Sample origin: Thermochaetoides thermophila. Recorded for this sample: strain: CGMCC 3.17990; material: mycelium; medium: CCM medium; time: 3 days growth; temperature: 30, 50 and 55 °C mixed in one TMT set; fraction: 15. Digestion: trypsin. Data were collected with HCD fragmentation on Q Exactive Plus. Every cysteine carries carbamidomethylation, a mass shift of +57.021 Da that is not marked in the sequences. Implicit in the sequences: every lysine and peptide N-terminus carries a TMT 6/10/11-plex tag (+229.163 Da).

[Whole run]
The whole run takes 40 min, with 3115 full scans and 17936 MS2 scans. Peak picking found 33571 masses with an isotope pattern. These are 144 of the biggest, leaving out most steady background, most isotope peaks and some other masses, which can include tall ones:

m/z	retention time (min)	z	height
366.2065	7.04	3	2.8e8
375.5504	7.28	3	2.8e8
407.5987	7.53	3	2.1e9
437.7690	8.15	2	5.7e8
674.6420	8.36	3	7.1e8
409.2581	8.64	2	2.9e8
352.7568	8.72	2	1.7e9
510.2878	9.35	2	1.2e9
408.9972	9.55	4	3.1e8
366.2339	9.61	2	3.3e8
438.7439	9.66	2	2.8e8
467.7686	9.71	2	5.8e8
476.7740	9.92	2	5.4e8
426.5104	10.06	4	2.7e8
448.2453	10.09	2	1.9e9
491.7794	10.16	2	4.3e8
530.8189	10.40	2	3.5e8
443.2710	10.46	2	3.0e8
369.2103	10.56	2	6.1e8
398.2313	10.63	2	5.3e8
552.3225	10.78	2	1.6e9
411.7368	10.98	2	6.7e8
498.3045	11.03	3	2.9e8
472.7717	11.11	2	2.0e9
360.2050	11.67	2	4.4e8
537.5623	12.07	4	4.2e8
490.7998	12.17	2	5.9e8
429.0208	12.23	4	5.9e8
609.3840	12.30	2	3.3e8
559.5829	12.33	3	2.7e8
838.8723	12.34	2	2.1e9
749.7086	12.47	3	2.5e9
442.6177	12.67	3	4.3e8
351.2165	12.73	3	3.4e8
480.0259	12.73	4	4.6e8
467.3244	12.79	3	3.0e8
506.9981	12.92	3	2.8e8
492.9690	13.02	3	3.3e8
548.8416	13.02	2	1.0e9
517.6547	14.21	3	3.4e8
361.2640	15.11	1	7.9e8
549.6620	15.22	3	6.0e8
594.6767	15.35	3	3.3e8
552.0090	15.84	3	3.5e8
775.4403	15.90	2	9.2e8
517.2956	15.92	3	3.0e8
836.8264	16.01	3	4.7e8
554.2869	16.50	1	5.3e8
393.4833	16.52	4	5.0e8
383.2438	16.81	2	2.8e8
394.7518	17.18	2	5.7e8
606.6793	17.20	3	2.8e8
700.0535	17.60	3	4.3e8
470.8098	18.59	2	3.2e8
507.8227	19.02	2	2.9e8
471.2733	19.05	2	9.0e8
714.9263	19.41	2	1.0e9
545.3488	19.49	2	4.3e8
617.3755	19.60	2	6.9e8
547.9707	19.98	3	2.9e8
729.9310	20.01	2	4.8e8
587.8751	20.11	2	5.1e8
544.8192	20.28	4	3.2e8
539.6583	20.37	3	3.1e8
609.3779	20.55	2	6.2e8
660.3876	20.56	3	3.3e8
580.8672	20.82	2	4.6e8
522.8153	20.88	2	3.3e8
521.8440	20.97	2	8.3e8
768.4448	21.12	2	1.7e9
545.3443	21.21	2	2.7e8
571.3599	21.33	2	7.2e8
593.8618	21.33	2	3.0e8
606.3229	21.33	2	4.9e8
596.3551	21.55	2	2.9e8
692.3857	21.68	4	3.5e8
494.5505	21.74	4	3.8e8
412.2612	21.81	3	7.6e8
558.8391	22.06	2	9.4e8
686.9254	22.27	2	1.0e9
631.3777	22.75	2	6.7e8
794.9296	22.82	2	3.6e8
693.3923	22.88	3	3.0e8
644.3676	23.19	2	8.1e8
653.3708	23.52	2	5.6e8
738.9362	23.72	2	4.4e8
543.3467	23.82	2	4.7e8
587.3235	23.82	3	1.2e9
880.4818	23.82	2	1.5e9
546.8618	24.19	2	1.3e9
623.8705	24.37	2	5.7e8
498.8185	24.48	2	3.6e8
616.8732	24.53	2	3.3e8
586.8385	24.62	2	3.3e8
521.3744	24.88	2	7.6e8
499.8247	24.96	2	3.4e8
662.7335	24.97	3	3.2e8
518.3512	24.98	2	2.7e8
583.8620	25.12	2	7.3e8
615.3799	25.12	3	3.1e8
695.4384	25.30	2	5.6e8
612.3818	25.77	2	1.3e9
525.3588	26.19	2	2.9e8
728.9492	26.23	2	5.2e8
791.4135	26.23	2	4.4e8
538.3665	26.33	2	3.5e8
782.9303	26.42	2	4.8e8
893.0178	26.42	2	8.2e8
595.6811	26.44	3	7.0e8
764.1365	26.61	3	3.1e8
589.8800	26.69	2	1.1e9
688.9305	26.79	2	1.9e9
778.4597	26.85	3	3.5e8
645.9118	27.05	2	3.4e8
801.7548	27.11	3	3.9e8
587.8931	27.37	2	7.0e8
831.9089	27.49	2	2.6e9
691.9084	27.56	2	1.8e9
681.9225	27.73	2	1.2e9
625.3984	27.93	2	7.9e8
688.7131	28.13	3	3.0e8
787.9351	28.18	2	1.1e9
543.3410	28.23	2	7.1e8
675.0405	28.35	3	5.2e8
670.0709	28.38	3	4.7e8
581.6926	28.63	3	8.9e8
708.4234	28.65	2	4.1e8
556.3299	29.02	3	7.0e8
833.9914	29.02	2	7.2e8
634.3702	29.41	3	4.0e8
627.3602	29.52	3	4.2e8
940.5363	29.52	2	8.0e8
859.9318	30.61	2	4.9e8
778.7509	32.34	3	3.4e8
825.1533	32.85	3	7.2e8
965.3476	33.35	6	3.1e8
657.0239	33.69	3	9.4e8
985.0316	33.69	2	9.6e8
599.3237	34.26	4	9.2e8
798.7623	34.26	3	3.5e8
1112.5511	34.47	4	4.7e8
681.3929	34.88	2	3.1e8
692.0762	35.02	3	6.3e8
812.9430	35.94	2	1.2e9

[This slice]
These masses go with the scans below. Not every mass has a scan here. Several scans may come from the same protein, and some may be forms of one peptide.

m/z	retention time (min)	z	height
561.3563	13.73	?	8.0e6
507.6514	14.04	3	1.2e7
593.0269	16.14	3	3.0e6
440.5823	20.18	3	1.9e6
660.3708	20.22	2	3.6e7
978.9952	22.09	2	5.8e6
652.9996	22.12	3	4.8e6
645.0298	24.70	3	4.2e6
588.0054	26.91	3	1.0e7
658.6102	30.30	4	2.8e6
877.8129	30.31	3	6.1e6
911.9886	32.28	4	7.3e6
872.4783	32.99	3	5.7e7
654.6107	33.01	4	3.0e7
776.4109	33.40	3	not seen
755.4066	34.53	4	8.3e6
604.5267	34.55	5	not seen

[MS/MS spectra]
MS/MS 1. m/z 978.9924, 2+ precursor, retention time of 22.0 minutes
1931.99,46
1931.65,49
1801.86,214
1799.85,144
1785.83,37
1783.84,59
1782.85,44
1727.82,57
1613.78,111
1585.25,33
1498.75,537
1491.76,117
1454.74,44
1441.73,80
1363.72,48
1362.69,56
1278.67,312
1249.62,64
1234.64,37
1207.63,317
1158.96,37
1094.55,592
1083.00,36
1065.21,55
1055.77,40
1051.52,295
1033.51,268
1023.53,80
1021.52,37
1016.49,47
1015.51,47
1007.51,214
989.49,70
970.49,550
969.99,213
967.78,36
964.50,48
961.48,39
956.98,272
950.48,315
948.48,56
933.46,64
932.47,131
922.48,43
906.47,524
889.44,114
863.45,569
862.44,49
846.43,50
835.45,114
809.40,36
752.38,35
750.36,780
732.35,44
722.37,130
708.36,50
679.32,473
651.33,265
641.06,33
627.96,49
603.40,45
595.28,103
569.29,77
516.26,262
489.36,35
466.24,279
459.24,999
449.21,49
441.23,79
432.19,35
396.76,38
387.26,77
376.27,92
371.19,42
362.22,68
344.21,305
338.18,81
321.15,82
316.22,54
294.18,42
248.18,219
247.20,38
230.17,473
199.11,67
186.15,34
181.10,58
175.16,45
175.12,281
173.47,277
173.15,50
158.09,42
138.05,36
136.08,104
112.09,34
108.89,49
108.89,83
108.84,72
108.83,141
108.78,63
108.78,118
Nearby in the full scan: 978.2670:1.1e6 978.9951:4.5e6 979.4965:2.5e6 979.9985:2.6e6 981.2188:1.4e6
Rank 1: NN(+0.98)GYAISTPTLEQYR, probability 0.99
From: 2-oxoisovalerate dehydrogenase subunit alpha (CTHT_0043530, G0S8V2, Chaetomium thermophilum)
Identified fragments:
- 175.12: y1 +R
- 338.18: y2 +Y
- 466.24: y3 +Q
- 595.28: y4 +E
- 708.36: y5 +L
- 906.47: y7 +PT
- 1007.51: y8 +T
- 1094.55: y9 +S
- 1207.63: y10 +I
- 1278.67: y11 +A
- 1441.73: y12 +Y
- 1498.75: y13 +G
- 1613.78: y14 +N(+0.98)
- 344.21: b1 +N
- 459.24: b2 +N(+0.98)
- 516.26: b3 +G
- 679.32: b4 +Y
- 750.36: b5 +A
- 863.45: b6 +I
- 950.48: b7 +S
- 1051.52: b8 +T
- 1249.62: b10 +PT
- 1491.76: b12 +LE
- 158.09: y1-NH3
- 321.15: y2-NH3
- 449.21: y3-NH3
- 889.44: y7-NH3
- 441.23: b2-H2O
- 732.35: b5-H2O
- 932.47: b7-H2O
- 1033.51: b8-H2O
- 316.22: a1
- 651.33: a4
- 722.37: a5
- 835.45: a6
- 922.48: a7
- 1023.53: a8
- 969.99: parent-H2O^2+
- 970.49: parent-NH3^2+
- 181.10: internal TP-H2O
- 199.11: internal TP
- 371.19: internal LEQ
- 569.29: internal PTLEQ
- 112.09: imm. R-NH3
- 136.08: imm. Y
- 230.17: tag ion

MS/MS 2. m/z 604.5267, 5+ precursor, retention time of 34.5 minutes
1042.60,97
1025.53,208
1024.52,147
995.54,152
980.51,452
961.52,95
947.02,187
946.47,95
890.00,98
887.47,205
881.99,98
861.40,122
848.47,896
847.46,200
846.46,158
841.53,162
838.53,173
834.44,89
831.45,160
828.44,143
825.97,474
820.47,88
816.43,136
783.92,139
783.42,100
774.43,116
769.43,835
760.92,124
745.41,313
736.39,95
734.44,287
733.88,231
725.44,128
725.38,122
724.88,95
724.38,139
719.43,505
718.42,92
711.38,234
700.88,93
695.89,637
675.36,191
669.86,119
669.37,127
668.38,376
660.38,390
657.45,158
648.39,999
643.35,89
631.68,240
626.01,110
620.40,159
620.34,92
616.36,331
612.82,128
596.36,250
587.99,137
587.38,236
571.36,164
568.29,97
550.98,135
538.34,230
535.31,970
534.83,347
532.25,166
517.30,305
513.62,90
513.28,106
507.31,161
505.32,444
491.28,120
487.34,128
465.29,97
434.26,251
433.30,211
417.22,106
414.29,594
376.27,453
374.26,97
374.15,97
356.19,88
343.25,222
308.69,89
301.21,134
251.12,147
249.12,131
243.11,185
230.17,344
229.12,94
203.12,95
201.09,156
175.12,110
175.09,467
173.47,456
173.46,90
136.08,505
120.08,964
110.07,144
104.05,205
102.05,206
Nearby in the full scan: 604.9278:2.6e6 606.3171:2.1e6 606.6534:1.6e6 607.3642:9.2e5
Rank 1: GFTLAEFMNQLFANHKDYGK, probability 0.99
From: 2-oxoisovalerate dehydrogenase subunit alpha (CTHT_0043530, G0S8V2, Chaetomium thermophilum)
Identified fragments:
- 376.27: y1 +K
- 433.30: y2 +G
- 596.36: y3 +Y
- 711.38: y4 +D
- 356.19: y4^2+
- 534.83: y5^2+ +K
- 660.38: y7^2+ +NH
- 695.89: y8^2+ +A
- 769.43: y9^2+ +F
- 825.97: y10^2+ +L
- 550.98: y10^3+
- 890.00: y11^2+ +Q
- 947.02: y12^2+ +N
- 631.68: y12^3+
- 675.36: y13^3+ +M
- 724.38: y14^3+ +F
- 434.26: b2 +GF
- 535.31: b3 +T
- 648.39: b4 +L
- 719.43: b5 +A
- 848.47: b6 +E
- 995.54: b7 +F
- 760.92: y9-NH3^2+
- 517.30: b3-H2O
- 507.31: a3
- 620.40: a4
- 820.47: a6
- 201.09: internal AE
- 243.11: internal NQ
- 249.12: internal FT
- 374.15: internal MNQ
- 102.05: imm. E
- 104.05: imm. M
- 110.07: imm. H
- 120.08: imm. F
- 136.08: imm. Y
- 230.17: tag ion

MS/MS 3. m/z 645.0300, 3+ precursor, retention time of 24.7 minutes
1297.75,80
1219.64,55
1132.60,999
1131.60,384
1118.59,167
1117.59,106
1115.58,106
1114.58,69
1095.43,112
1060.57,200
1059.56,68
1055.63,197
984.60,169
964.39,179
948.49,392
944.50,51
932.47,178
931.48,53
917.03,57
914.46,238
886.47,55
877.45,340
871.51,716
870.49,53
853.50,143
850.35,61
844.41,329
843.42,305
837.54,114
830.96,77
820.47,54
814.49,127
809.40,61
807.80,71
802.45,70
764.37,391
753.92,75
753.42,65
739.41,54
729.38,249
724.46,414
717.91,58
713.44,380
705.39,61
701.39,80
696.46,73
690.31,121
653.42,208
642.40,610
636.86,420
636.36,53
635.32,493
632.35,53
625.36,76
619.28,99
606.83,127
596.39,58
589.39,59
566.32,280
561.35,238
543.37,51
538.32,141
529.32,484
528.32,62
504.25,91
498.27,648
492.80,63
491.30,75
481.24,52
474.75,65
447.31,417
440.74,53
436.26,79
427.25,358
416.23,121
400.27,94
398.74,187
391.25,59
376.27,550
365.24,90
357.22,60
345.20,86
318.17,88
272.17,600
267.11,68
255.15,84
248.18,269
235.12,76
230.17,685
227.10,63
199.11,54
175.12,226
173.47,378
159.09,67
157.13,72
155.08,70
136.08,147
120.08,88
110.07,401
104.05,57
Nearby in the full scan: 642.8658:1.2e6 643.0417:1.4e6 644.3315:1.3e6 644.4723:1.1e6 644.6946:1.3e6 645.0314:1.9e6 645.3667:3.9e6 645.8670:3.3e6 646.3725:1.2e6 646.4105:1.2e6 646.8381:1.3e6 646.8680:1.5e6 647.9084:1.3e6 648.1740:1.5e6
Rank 1: DALLATGLAIEHPEPR at M+1, probability 0.99
From: Mating factor A secretion protein STE6-like protein (CTHT_0039760, G0S4D2, Chaetomium thermophilum)
Identified fragments:
- 175.12: y1 +R
- 272.17: y2 +P
- 498.27: y4 +PE
- 635.32: y5 +H
- 318.17: y5^2+
- 764.37: y6 +E
- 877.45: y7 +I
- 948.49: y8 +A
- 474.75: y8^2+
- 1118.59: y10 +GL
- 1219.64: y11 +T
- 345.20: b1 +D
- 416.23: b2 +A
- 529.32: b3 +L
- 642.40: b4 +L
- 713.44: b5 +A
- 814.49: b6 +T
- 871.51: b7 +G
- 984.60: b8 +L
- 1055.63: b9 +A
- 1297.75: b11 +IE
- 717.91: b12^2+ +H
- 830.96: b14^2+ +PE
- 255.15: y2-NH3
- 481.24: y4-NH3
- 853.50: b7-H2O
- 870.49: b15-H2O^2+
- 427.25: internal LAIE
- 110.07: imm. H
- 230.17: tag ion

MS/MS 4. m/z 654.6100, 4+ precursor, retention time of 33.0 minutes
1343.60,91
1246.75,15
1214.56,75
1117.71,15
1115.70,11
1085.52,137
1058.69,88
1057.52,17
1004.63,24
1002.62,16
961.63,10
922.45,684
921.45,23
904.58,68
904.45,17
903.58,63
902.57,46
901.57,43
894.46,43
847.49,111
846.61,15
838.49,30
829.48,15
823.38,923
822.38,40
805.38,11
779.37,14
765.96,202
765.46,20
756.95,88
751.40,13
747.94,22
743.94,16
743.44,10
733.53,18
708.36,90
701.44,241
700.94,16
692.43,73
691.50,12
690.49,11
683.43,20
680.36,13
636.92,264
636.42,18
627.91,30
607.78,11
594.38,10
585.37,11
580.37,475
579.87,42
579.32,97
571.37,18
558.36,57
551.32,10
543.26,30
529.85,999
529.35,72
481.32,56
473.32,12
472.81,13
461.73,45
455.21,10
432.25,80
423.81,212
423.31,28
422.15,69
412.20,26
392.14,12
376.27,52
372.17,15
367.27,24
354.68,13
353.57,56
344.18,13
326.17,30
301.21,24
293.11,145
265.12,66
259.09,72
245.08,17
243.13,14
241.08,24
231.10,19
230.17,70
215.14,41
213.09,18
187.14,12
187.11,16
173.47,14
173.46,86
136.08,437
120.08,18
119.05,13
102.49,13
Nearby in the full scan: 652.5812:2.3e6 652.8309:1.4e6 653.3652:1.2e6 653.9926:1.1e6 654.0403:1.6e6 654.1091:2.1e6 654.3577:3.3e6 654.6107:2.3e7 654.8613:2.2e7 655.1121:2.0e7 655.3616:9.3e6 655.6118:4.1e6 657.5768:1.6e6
Rank 1: AMFEDVYEELTPDLKK, probability 0.99
From: 2-oxoisovalerate dehydrogenase subunit alpha (CTHT_0043530, G0S8V2, Chaetomium thermophilum)
Identified fragments:
- 376.27: y1 +K
- 733.53: y2 +K
- 367.27: y2^2+
- 846.61: y3 +L
- 423.81: y3^2+
- 481.32: y4^2+ +D
- 1058.69: y5 +P
- 529.85: y5^2+
- 353.57: y5^3+
- 580.37: y6^2+ +T
- 636.92: y7^2+ +L
- 701.44: y8^2+ +E
- 765.96: y9^2+ +E
- 847.49: y10^2+ +Y
- 301.21: b1 +A
- 432.25: b2 +M
- 579.32: b3 +F
- 708.36: b4 +E
- 823.38: b5 +D
- 922.45: b6 +V
- 1085.52: b7 +Y
- 1214.56: b8 +E
- 1343.60: b9 +E
- 472.81: y4-NH3^2+
- 571.37: y6-H2O^2+
- 627.91: y7-H2O^2+
- 692.43: y8-H2O^2+
- 756.95: y9-H2O^2+
- 838.49: y10-H2O^2+
- 805.38: b5-H2O
- 904.45: b6-H2O
- 551.32: a3
- 680.36: a4
- 894.46: a6
- 1057.52: a7
- 187.14: internal LT-CO
- 213.09: internal PD
- 215.14: internal LT
- 231.10: internal EE-CO
- 241.08: internal EE-H2O
- 243.13: internal EL
- 245.08: internal ED
- 259.09: internal EE
- 265.12: internal YE-CO
- 293.11: internal YE
- 326.17: internal PDL
- 344.18: internal ELT
- 372.17: internal EEL
- 392.14: internal FED
- 422.15: internal YEE
- 683.43: internal PDLK
- 120.08: imm. F
- 136.08: imm. Y
- 230.17: tag ion

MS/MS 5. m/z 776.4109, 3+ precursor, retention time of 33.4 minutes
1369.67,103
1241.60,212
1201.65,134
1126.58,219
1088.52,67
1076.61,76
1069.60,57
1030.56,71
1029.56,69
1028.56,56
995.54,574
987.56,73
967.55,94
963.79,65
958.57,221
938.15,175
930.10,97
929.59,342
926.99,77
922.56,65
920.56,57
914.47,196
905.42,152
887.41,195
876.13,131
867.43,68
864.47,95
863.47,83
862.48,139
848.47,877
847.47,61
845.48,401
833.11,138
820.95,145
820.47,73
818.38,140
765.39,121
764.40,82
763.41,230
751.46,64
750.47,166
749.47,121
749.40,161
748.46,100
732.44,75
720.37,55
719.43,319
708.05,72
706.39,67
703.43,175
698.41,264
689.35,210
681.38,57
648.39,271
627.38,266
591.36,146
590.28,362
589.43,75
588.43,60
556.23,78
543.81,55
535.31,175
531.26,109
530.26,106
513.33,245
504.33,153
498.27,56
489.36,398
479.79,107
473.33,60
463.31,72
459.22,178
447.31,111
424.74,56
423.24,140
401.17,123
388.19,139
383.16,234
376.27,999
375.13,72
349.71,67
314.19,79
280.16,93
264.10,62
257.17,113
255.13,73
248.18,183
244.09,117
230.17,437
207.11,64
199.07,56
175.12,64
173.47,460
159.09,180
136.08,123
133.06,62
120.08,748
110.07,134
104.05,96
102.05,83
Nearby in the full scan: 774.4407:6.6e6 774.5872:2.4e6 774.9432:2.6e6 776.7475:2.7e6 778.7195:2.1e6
Relative to scan 2, this peptide measures about 691.39 Da lighter. The peaks in common include scan 2's b3, b4, b5, b6, b7 and y1.
Rank 1: GFTLAEFMN(+0.98)QLFANHK, probability 0.98
From: 2-oxoisovalerate dehydrogenase subunit alpha (CTHT_0043530, G0S8V2, Chaetomium thermophilum)
Identified fragments:
- 376.27: y1 +K
- 513.33: y2 +H
- 257.17: y2^2+
- 627.38: y3 +N
- 314.19: y3^2+
- 698.41: y4 +A
- 349.71: y4^2+
- 845.48: y5 +F
- 423.24: y5^2+
- 958.57: y6 +L
- 479.79: y6^2+
- 543.81: y7^2+ +Q
- 1201.65: y8 +N(+0.98)
- 535.31: b3 +GFT
- 648.39: b4 +L
- 719.43: b5 +A
- 848.47: b6 +E
- 995.54: b7 +F
- 1126.58: b8 +M
- 1241.60: b9 +N(+0.98)
- 1369.67: b10 +Q
- 1069.60: y7-NH3
- 820.47: a6
- 244.09: internal N(+0.98)Q
- 375.13: internal MN(+0.98)Q
- 102.05: imm. E
- 104.05: imm. M
- 110.07: imm. H
- 120.08: imm. F
- 230.17: tag ion

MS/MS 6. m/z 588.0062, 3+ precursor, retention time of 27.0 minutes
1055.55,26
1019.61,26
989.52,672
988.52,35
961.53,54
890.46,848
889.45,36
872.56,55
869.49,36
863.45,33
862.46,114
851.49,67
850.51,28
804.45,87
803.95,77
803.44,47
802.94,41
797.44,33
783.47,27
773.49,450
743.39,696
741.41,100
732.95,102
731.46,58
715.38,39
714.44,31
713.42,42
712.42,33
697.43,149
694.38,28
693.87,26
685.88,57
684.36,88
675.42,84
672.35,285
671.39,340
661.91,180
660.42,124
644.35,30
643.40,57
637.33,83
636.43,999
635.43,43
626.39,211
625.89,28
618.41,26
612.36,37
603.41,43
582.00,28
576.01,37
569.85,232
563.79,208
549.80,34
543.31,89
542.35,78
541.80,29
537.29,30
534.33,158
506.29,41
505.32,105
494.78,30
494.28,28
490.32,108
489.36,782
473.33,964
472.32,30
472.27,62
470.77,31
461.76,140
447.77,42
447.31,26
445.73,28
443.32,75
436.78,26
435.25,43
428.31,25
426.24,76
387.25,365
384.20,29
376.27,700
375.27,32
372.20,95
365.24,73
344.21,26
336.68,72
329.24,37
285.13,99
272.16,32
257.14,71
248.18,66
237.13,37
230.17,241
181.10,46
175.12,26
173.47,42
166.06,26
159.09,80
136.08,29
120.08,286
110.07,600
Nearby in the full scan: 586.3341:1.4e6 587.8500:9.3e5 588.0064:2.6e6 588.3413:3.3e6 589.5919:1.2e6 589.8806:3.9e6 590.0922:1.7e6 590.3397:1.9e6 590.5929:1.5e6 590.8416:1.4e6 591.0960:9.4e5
Rank 1: NQAEAFVHFLK, probability 0.99
From: 60S ribosomal export protein NMD3 (NMD3, G0S488, Chaetomium thermophilum)
Identified fragments:
- 376.27: y1 +K
- 489.36: y2 +L
- 636.43: y3 +F
- 773.49: y4 +H
- 387.25: y4^2+
- 872.56: y5 +V
- 436.78: y5^2+
- 1019.61: y6 +F
- 344.21: b1 +N
- 472.27: b2 +Q
- 543.31: b3 +A
- 672.35: b4 +E
- 743.39: b5 +A
- 890.46: b6 +F
- 989.52: b7 +V
- 563.79: b8^2+ +H
- 637.33: b9^2+ +F
- 693.87: b10^2+ +L
- 644.35: a4
- 862.46: a6
- 961.53: a7
- 582.00: parent-H2O^3+
- 237.13: internal VH
- 257.14: internal HF-CO
- 285.13: internal HF
- 384.20: internal FVH
- 110.07: imm. H
- 120.08: imm. F
- 230.17: tag ion
- 694.38: b10^2+ isotope

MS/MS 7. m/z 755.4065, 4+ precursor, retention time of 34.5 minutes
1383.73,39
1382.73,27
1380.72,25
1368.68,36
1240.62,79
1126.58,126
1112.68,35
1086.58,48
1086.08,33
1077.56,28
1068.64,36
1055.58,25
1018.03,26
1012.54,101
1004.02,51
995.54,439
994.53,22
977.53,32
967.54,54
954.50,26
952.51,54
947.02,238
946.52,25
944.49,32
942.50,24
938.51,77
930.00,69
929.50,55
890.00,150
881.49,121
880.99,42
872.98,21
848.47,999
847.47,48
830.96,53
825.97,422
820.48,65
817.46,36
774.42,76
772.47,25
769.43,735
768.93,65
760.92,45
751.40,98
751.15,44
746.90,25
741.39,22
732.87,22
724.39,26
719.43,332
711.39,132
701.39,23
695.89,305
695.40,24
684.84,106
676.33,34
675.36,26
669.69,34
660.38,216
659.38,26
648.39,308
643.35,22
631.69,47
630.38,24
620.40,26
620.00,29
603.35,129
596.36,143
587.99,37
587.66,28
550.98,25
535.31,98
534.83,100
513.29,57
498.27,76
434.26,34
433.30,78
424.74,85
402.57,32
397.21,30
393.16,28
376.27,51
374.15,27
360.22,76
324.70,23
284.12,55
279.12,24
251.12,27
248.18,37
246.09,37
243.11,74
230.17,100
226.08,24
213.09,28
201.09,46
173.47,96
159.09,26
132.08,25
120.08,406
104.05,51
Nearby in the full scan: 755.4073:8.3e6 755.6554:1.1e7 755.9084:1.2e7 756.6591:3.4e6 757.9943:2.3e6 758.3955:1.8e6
The same neutral mass as scan 2, at another charge and at about the same time. The peaks in common include scan 2's y8^2+, y9^2+, y10^2+, y10^3+, y11^2+, y12^2+, y12^3+ and y13^3+.
Rank 1: GFTLAEFMNQLFANHKDYGK, probability 0.99
From: 2-oxoisovalerate dehydrogenase subunit alpha (CTHT_0043530, G0S8V2, Chaetomium thermophilum)
Identified fragments:
- 376.27: y1 +K
- 433.30: y2 +G
- 596.36: y3 +Y
- 711.39: y4 +D
- 1068.64: y5 +K
- 534.83: y5^2+
- 603.35: y6^2+ +H
- 402.57: y6^3+
- 660.38: y7^2+ +N
- 695.89: y8^2+ +A
- 769.43: y9^2+ +F
- 513.29: y9^3+
- 825.97: y10^2+ +L
- 550.98: y10^3+
- 890.00: y11^2+ +Q
- 947.02: y12^2+ +N
- 631.69: y12^3+
- 1012.54: y13^2+ +M
- 675.36: y13^3+
- 1086.08: y14^2+ +F
- 434.26: b2 +GF
- 535.31: b3 +T
- 648.39: b4 +L
- 719.43: b5 +A
- 848.47: b6 +E
- 995.54: b7 +F
- 1126.58: b8 +M
- 1240.62: b9 +N
- 1368.68: b10 +Q
- 760.92: y9-NH3^2+
- 817.46: y10-NH3^2+
- 880.99: y11-H2O^2+
- 881.49: y11-NH3^2+
- 938.51: y12-NH3^2+
- 1004.02: y13-NH3^2+
- 1077.56: y14-NH3^2+
- 630.38: b4-H2O
- 977.53: b7-H2O
- 620.40: a4
- 820.48: a6
- 967.54: a7
- 751.15: parent-NH3^4+
- 201.09: internal AE
- 243.11: internal NQ
- 246.09: internal MN
- 251.12: internal FM-CO
- 279.12: internal FM
- 374.15: internal MNQ
- 393.16: internal FMN
- 724.39: internal NHKD
- 104.05: imm. M
- 120.08: imm. F
- 230.17: tag ion
- 751.40: parent-NH3^4+ isotope
- 1086.58: y14^2+ isotope

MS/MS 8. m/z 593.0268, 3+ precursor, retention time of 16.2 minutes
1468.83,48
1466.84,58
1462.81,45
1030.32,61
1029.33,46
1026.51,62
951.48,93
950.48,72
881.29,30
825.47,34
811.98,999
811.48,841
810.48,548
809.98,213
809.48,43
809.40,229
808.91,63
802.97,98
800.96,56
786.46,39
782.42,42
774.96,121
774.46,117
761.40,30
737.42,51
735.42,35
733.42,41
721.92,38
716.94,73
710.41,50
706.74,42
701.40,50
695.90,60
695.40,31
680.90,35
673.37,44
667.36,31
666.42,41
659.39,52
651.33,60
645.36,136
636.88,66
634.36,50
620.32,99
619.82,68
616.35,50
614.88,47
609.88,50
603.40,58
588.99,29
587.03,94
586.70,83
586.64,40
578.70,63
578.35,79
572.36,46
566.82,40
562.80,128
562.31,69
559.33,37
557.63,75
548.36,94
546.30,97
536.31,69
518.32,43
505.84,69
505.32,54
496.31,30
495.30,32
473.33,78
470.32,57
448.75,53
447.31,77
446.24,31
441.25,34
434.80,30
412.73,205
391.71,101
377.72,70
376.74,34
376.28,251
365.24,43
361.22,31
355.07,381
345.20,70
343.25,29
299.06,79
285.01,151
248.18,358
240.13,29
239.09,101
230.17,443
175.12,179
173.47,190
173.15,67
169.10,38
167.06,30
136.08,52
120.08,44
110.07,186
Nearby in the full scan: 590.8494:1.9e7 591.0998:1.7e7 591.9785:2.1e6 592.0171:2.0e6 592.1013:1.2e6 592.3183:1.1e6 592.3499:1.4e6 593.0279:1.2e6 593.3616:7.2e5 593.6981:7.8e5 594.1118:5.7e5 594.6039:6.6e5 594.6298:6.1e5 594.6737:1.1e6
Rank 1: DTINIKEEK, probability 0.90
From: 60S ribosomal export protein NMD3 (NMD3, G0S488, Chaetomium thermophilum)
Identified fragments:
- 376.28: y1 +K
- 505.32: y2 +E
- 634.36: y3 +E
- 496.31: y4^2+ +K
- 609.88: y6^2+ +NI
- 666.42: y7^2+ +I
- 716.94: y8^2+ +T
- 345.20: b1 +D
- 446.24: b2 +T
- 559.33: b3 +I
- 673.37: b4 +N
- 786.46: b5 +I
- 572.36: b6^2+ +K
- 636.88: b7^2+ +E
- 701.40: b8^2+ +E
- 616.35: y3-H2O
- 587.03: parent-H2O^3+
- 230.17: tag ion

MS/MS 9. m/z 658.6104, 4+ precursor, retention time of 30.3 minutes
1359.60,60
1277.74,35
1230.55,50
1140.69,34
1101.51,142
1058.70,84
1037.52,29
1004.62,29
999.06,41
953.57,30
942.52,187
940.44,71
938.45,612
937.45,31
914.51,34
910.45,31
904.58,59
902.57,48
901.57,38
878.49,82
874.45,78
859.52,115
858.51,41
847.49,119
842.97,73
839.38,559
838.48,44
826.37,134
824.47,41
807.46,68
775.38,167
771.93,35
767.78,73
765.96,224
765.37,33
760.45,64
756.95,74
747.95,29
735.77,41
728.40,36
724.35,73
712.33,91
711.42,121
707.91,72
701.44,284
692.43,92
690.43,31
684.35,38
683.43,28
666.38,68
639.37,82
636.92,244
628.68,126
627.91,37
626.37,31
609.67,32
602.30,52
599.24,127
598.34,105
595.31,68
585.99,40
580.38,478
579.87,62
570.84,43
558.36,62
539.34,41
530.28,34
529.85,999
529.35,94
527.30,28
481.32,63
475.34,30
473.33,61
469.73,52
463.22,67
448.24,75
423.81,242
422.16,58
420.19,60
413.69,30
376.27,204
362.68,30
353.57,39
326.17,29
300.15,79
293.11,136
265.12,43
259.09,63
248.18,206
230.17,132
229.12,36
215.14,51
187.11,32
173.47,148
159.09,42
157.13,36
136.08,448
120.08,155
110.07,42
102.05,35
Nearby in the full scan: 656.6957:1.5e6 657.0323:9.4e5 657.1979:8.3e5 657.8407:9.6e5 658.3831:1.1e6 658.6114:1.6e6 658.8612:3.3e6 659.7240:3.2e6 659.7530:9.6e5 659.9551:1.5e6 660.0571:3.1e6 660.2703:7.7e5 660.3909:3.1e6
Relative to scan 4, this peptide measures about 16.00 Da heavier. Recurring here: scan 4's y5, y5^2+, y5^3+, y6^2+, y7^2+, y8^2+, y9^2+ and y10^2+. Shifted by that mass: that scan's b2 to 448.24, b3 to 595.31, b4 to 724.35, b5 to 839.38, b6 to 938.45.
Rank 1: AM(+15.99)FEDVYEELTPDLKK, probability 0.99
From: 2-oxoisovalerate dehydrogenase subunit alpha (CTHT_0043530, G0S8V2, Chaetomium thermophilum)
Identified fragments:
- 376.27: y1 +K
- 423.81: y3^2+ +LK
- 481.32: y4^2+ +D
- 1058.70: y5 +P
- 529.85: y5^2+
- 353.57: y5^3+
- 580.38: y6^2+ +T
- 636.92: y7^2+ +L
- 701.44: y8^2+ +E
- 765.96: y9^2+ +E
- 847.49: y10^2+ +Y
- 448.24: b2 +AM(+15.99)
- 595.31: b3 +F
- 724.35: b4 +E
- 839.38: b5 +D
- 938.45: b6 +V
- 1101.51: b7 +Y
- 1230.55: b8 +E
- 1359.60: b9 +E
- 627.91: y7-H2O^2+
- 692.43: y8-H2O^2+
- 756.95: y9-H2O^2+
- 838.48: y10-H2O^2+
- 775.38: b5-CH4SO
- 874.45: b6-CH4SO
- 1037.52: b7-CH4SO
- 910.45: a6
- 215.14: internal LT
- 229.12: internal DL
- 259.09: internal EE
- 265.12: internal YE-CO
- 293.11: internal YE
- 326.17: internal PDL
- 422.16: internal YEE
- 683.43: internal PDLK
- 102.05: imm. E
- 120.08: imm. F
- 136.08: imm. Y
- 230.17: tag ion

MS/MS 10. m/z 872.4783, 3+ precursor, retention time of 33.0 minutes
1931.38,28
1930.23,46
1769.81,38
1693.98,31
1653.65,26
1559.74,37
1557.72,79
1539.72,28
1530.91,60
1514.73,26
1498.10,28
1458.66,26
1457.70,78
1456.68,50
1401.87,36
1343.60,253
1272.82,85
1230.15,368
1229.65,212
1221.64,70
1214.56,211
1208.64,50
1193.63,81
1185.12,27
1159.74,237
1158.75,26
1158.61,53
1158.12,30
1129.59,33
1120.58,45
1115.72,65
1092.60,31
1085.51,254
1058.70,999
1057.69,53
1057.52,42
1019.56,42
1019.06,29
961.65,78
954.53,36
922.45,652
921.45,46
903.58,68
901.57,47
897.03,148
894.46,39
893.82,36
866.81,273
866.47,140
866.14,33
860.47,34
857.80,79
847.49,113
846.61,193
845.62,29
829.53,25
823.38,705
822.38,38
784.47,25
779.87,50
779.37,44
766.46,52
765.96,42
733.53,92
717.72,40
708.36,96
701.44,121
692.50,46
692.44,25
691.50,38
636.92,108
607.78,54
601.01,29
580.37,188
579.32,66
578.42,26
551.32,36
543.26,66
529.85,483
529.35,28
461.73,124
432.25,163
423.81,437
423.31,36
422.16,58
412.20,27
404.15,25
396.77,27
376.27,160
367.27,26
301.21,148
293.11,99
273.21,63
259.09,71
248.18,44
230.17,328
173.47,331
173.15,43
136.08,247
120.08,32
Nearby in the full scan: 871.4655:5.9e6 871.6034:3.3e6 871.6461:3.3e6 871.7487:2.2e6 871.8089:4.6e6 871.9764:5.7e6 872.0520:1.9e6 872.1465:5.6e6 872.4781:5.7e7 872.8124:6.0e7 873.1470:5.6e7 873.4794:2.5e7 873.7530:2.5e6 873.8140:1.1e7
The same neutral mass as scan 4, in a different charge state and at about the same time. Recurring here: that scan's y3^2+, y5, y5^2+, y6^2+, y7^2+, y8^2+, y9^2+ and y10^2+.
Rank 1: AMFEDVYEELTPDLKK, probability 0.99
From: 2-oxoisovalerate dehydrogenase subunit alpha (CTHT_0043530, G0S8V2, Chaetomium thermophilum)
Identified fragments:
- 376.27: y1 +K
- 733.53: y2 +K
- 367.27: y2^2+
- 846.61: y3 +L
- 423.81: y3^2+
- 961.65: y4 +D
- 1058.70: y5 +P
- 529.85: y5^2+
- 1159.74: y6 +T
- 580.37: y6^2+
- 1272.82: y7 +L
- 636.92: y7^2+
- 1401.87: y8 +E
- 701.44: y8^2+
- 1530.91: y9 +E
- 765.96: y9^2+
- 1693.98: y10 +Y
- 847.49: y10^2+
- 897.03: y11^2+ +V
- 954.53: y12^2+ +D
- 1019.06: y13^2+ +E
- 1092.60: y14^2+ +F
- 301.21: b1 +A
- 432.25: b2 +M
- 579.32: b3 +F
- 708.36: b4 +E
- 823.38: b5 +D
- 922.45: b6 +V
- 1085.51: b7 +Y
- 1214.56: b8 +E
- 1343.60: b9 +E
- 1456.68: b10 +L
- 1557.72: b11 +T
- 1769.81: b13 +PD
- 1120.58: b15^2+ +LK
- 692.44: y8-H2O^2+
- 1539.72: b11-H2O
- 273.21: a1
- 551.32: a3
- 1057.52: a7
- 866.47: parent-H2O^3+
- 866.81: parent-NH3^3+
- 259.09: internal EE
- 293.11: internal YE
- 404.15: internal YEE-H2O
- 422.16: internal YEE
- 120.08: imm. F
- 136.08: imm. Y
- 230.17: tag ion
- 766.46: y9^2+ isotope
- 1019.56: y13^2+ isotope
- 1457.70: b10 isotope

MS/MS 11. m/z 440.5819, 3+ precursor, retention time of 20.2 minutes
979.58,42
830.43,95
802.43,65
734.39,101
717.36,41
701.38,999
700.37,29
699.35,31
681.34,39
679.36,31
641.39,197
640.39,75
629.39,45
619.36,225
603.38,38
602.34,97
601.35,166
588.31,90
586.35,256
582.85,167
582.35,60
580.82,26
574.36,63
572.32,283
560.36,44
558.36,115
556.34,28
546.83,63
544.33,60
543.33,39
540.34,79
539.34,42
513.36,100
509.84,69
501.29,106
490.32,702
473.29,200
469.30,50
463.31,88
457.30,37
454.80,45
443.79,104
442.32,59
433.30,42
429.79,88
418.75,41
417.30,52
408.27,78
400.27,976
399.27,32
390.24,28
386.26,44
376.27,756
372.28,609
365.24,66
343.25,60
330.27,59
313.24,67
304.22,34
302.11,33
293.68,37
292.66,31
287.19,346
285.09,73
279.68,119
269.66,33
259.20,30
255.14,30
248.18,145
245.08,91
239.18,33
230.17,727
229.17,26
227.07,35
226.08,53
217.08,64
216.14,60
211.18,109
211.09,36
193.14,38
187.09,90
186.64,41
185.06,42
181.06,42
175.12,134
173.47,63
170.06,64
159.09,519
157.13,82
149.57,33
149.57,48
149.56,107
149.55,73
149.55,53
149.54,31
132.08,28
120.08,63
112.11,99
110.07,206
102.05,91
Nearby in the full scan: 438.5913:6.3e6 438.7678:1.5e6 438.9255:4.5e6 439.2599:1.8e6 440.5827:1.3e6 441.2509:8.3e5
Rank 1: GIWDENK, probability 0.99
From: 2-oxoisovalerate dehydrogenase subunit alpha (CTHT_0043530, G0S8V2, Chaetomium thermophilum)
Identified fragments:
- 376.27: y1 +K
- 490.32: y2 +N
- 619.36: y3 +E
- 734.39: y4 +D
- 287.19: b1 +G
- 400.27: b2 +I
- 586.35: b3 +W
- 701.38: b4 +D
- 830.43: b5 +E
- 473.29: y2-NH3
- 601.35: y3-H2O
- 602.34: y3-NH3
- 717.36: y4-NH3
- 259.20: a1
- 372.28: a2
- 558.36: a3
- 802.43: a5
- 217.08: internal DE-CO
- 227.07: internal DE-H2O
- 245.08: internal DE
- 302.11: internal WD
- 102.05: imm. E
- 159.09: imm. W
- 230.17: tag ion

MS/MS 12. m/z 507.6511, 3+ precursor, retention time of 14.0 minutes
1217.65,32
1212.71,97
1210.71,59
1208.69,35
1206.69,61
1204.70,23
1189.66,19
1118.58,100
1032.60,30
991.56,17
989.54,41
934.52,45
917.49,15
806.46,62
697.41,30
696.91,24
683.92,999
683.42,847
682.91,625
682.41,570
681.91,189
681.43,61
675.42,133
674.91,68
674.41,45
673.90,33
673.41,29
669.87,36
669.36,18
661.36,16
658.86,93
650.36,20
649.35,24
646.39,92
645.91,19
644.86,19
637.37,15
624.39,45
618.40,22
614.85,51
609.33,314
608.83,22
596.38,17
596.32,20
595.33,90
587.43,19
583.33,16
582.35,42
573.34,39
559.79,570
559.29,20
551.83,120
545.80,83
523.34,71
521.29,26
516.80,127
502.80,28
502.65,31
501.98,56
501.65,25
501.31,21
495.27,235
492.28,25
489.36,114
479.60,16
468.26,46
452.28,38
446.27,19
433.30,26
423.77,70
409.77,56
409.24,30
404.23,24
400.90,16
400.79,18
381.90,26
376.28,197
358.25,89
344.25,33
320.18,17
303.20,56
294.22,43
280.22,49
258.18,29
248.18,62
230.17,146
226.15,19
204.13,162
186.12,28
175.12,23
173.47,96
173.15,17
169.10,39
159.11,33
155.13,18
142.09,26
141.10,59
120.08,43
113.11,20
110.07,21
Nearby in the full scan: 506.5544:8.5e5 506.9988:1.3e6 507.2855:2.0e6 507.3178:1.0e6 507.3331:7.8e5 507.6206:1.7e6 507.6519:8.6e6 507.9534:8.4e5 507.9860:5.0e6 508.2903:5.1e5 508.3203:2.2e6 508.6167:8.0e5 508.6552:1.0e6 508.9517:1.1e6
Rank 1: KQMGELK, probability 0.90
From: 2-oxoisovalerate dehydrogenase subunit alpha (CTHT_0043530, G0S8V2, Chaetomium thermophilum)
Identified fragments:
- 376.28: y1 +K
- 489.36: y2 +L
- 618.40: y3 +E
- 675.42: y4 +G
- 806.46: y5 +M
- 934.52: y6 +Q
- 587.43: b1 +K
- 294.22: b1^2+
- 358.25: b2^2+ +Q
- 423.77: b3^2+ +M
- 452.28: b4^2+ +G
- 1032.60: b5 +E
- 516.80: b5^2+
- 573.34: b6^2+ +L
- 917.49: y6-NH3
- 501.65: parent-H2O^3+
- 501.98: parent-NH3^3+
- 230.17: tag ion

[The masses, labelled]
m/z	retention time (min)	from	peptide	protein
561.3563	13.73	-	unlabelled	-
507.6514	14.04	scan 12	KQMGELK	2-oxoisovalerate dehydrogenase subunit alpha (G0S8V2)
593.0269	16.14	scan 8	DTINIKEEK	NMD3
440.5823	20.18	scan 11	GIWDENK	2-oxoisovalerate dehydrogenase subunit alpha (G0S8V2)
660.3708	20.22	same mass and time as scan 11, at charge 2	GIWDENK	2-oxoisovalerate dehydrogenase subunit alpha (G0S8V2)
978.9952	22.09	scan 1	NN(+0.98)GYAISTPTLEQYR	2-oxoisovalerate dehydrogenase subunit alpha (G0S8V2)
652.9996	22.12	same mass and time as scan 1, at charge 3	NN(+0.98)GYAISTPTLEQYR	2-oxoisovalerate dehydrogenase subunit alpha (G0S8V2)
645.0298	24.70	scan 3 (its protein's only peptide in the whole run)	DALLATGLAIEHPEPR at M+1	Mating factor A secretion protein STE6-like protein (G0S4D2) (rests on one peptide)
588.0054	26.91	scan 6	NQAEAFVHFLK	NMD3
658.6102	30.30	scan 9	AM(+15.99)FEDVYEELTPDLKK	2-oxoisovalerate dehydrogenase subunit alpha (G0S8V2)
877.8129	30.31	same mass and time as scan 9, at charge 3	AM(+15.99)FEDVYEELTPDLKK	2-oxoisovalerate dehydrogenase subunit alpha (G0S8V2)
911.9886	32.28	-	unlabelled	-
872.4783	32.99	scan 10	AMFEDVYEELTPDLKK	2-oxoisovalerate dehydrogenase subunit alpha (G0S8V2)
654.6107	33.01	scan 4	AMFEDVYEELTPDLKK	2-oxoisovalerate dehydrogenase subunit alpha (G0S8V2)
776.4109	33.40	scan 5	GFTLAEFMN(+0.98)QLFANHK	2-oxoisovalerate dehydrogenase subunit alpha (G0S8V2)
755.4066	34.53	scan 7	GFTLAEFMNQLFANHKDYGK	2-oxoisovalerate dehydrogenase subunit alpha (G0S8V2)
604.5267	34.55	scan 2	GFTLAEFMNQLFANHKDYGK	2-oxoisovalerate dehydrogenase subunit alpha (G0S8V2)

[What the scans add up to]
- Scans 1, 2, 4, 5, 7, 9, 10, 11 and 12: 6 peptides of 2-oxoisovalerate dehydrogenase subunit alpha (CTHT_0043530, G0S8V2, Chaetomium thermophilum). These scans cover residues 173-192, 277-291, 384-390 and 419-440 of its 508 residues.
- Scans 6 and 8: 2 peptides of 60S ribosomal export protein NMD3 (NMD3, G0S488, Chaetomium thermophilum). These scans cover residues 192-200 and 211-221 of its 518 residues.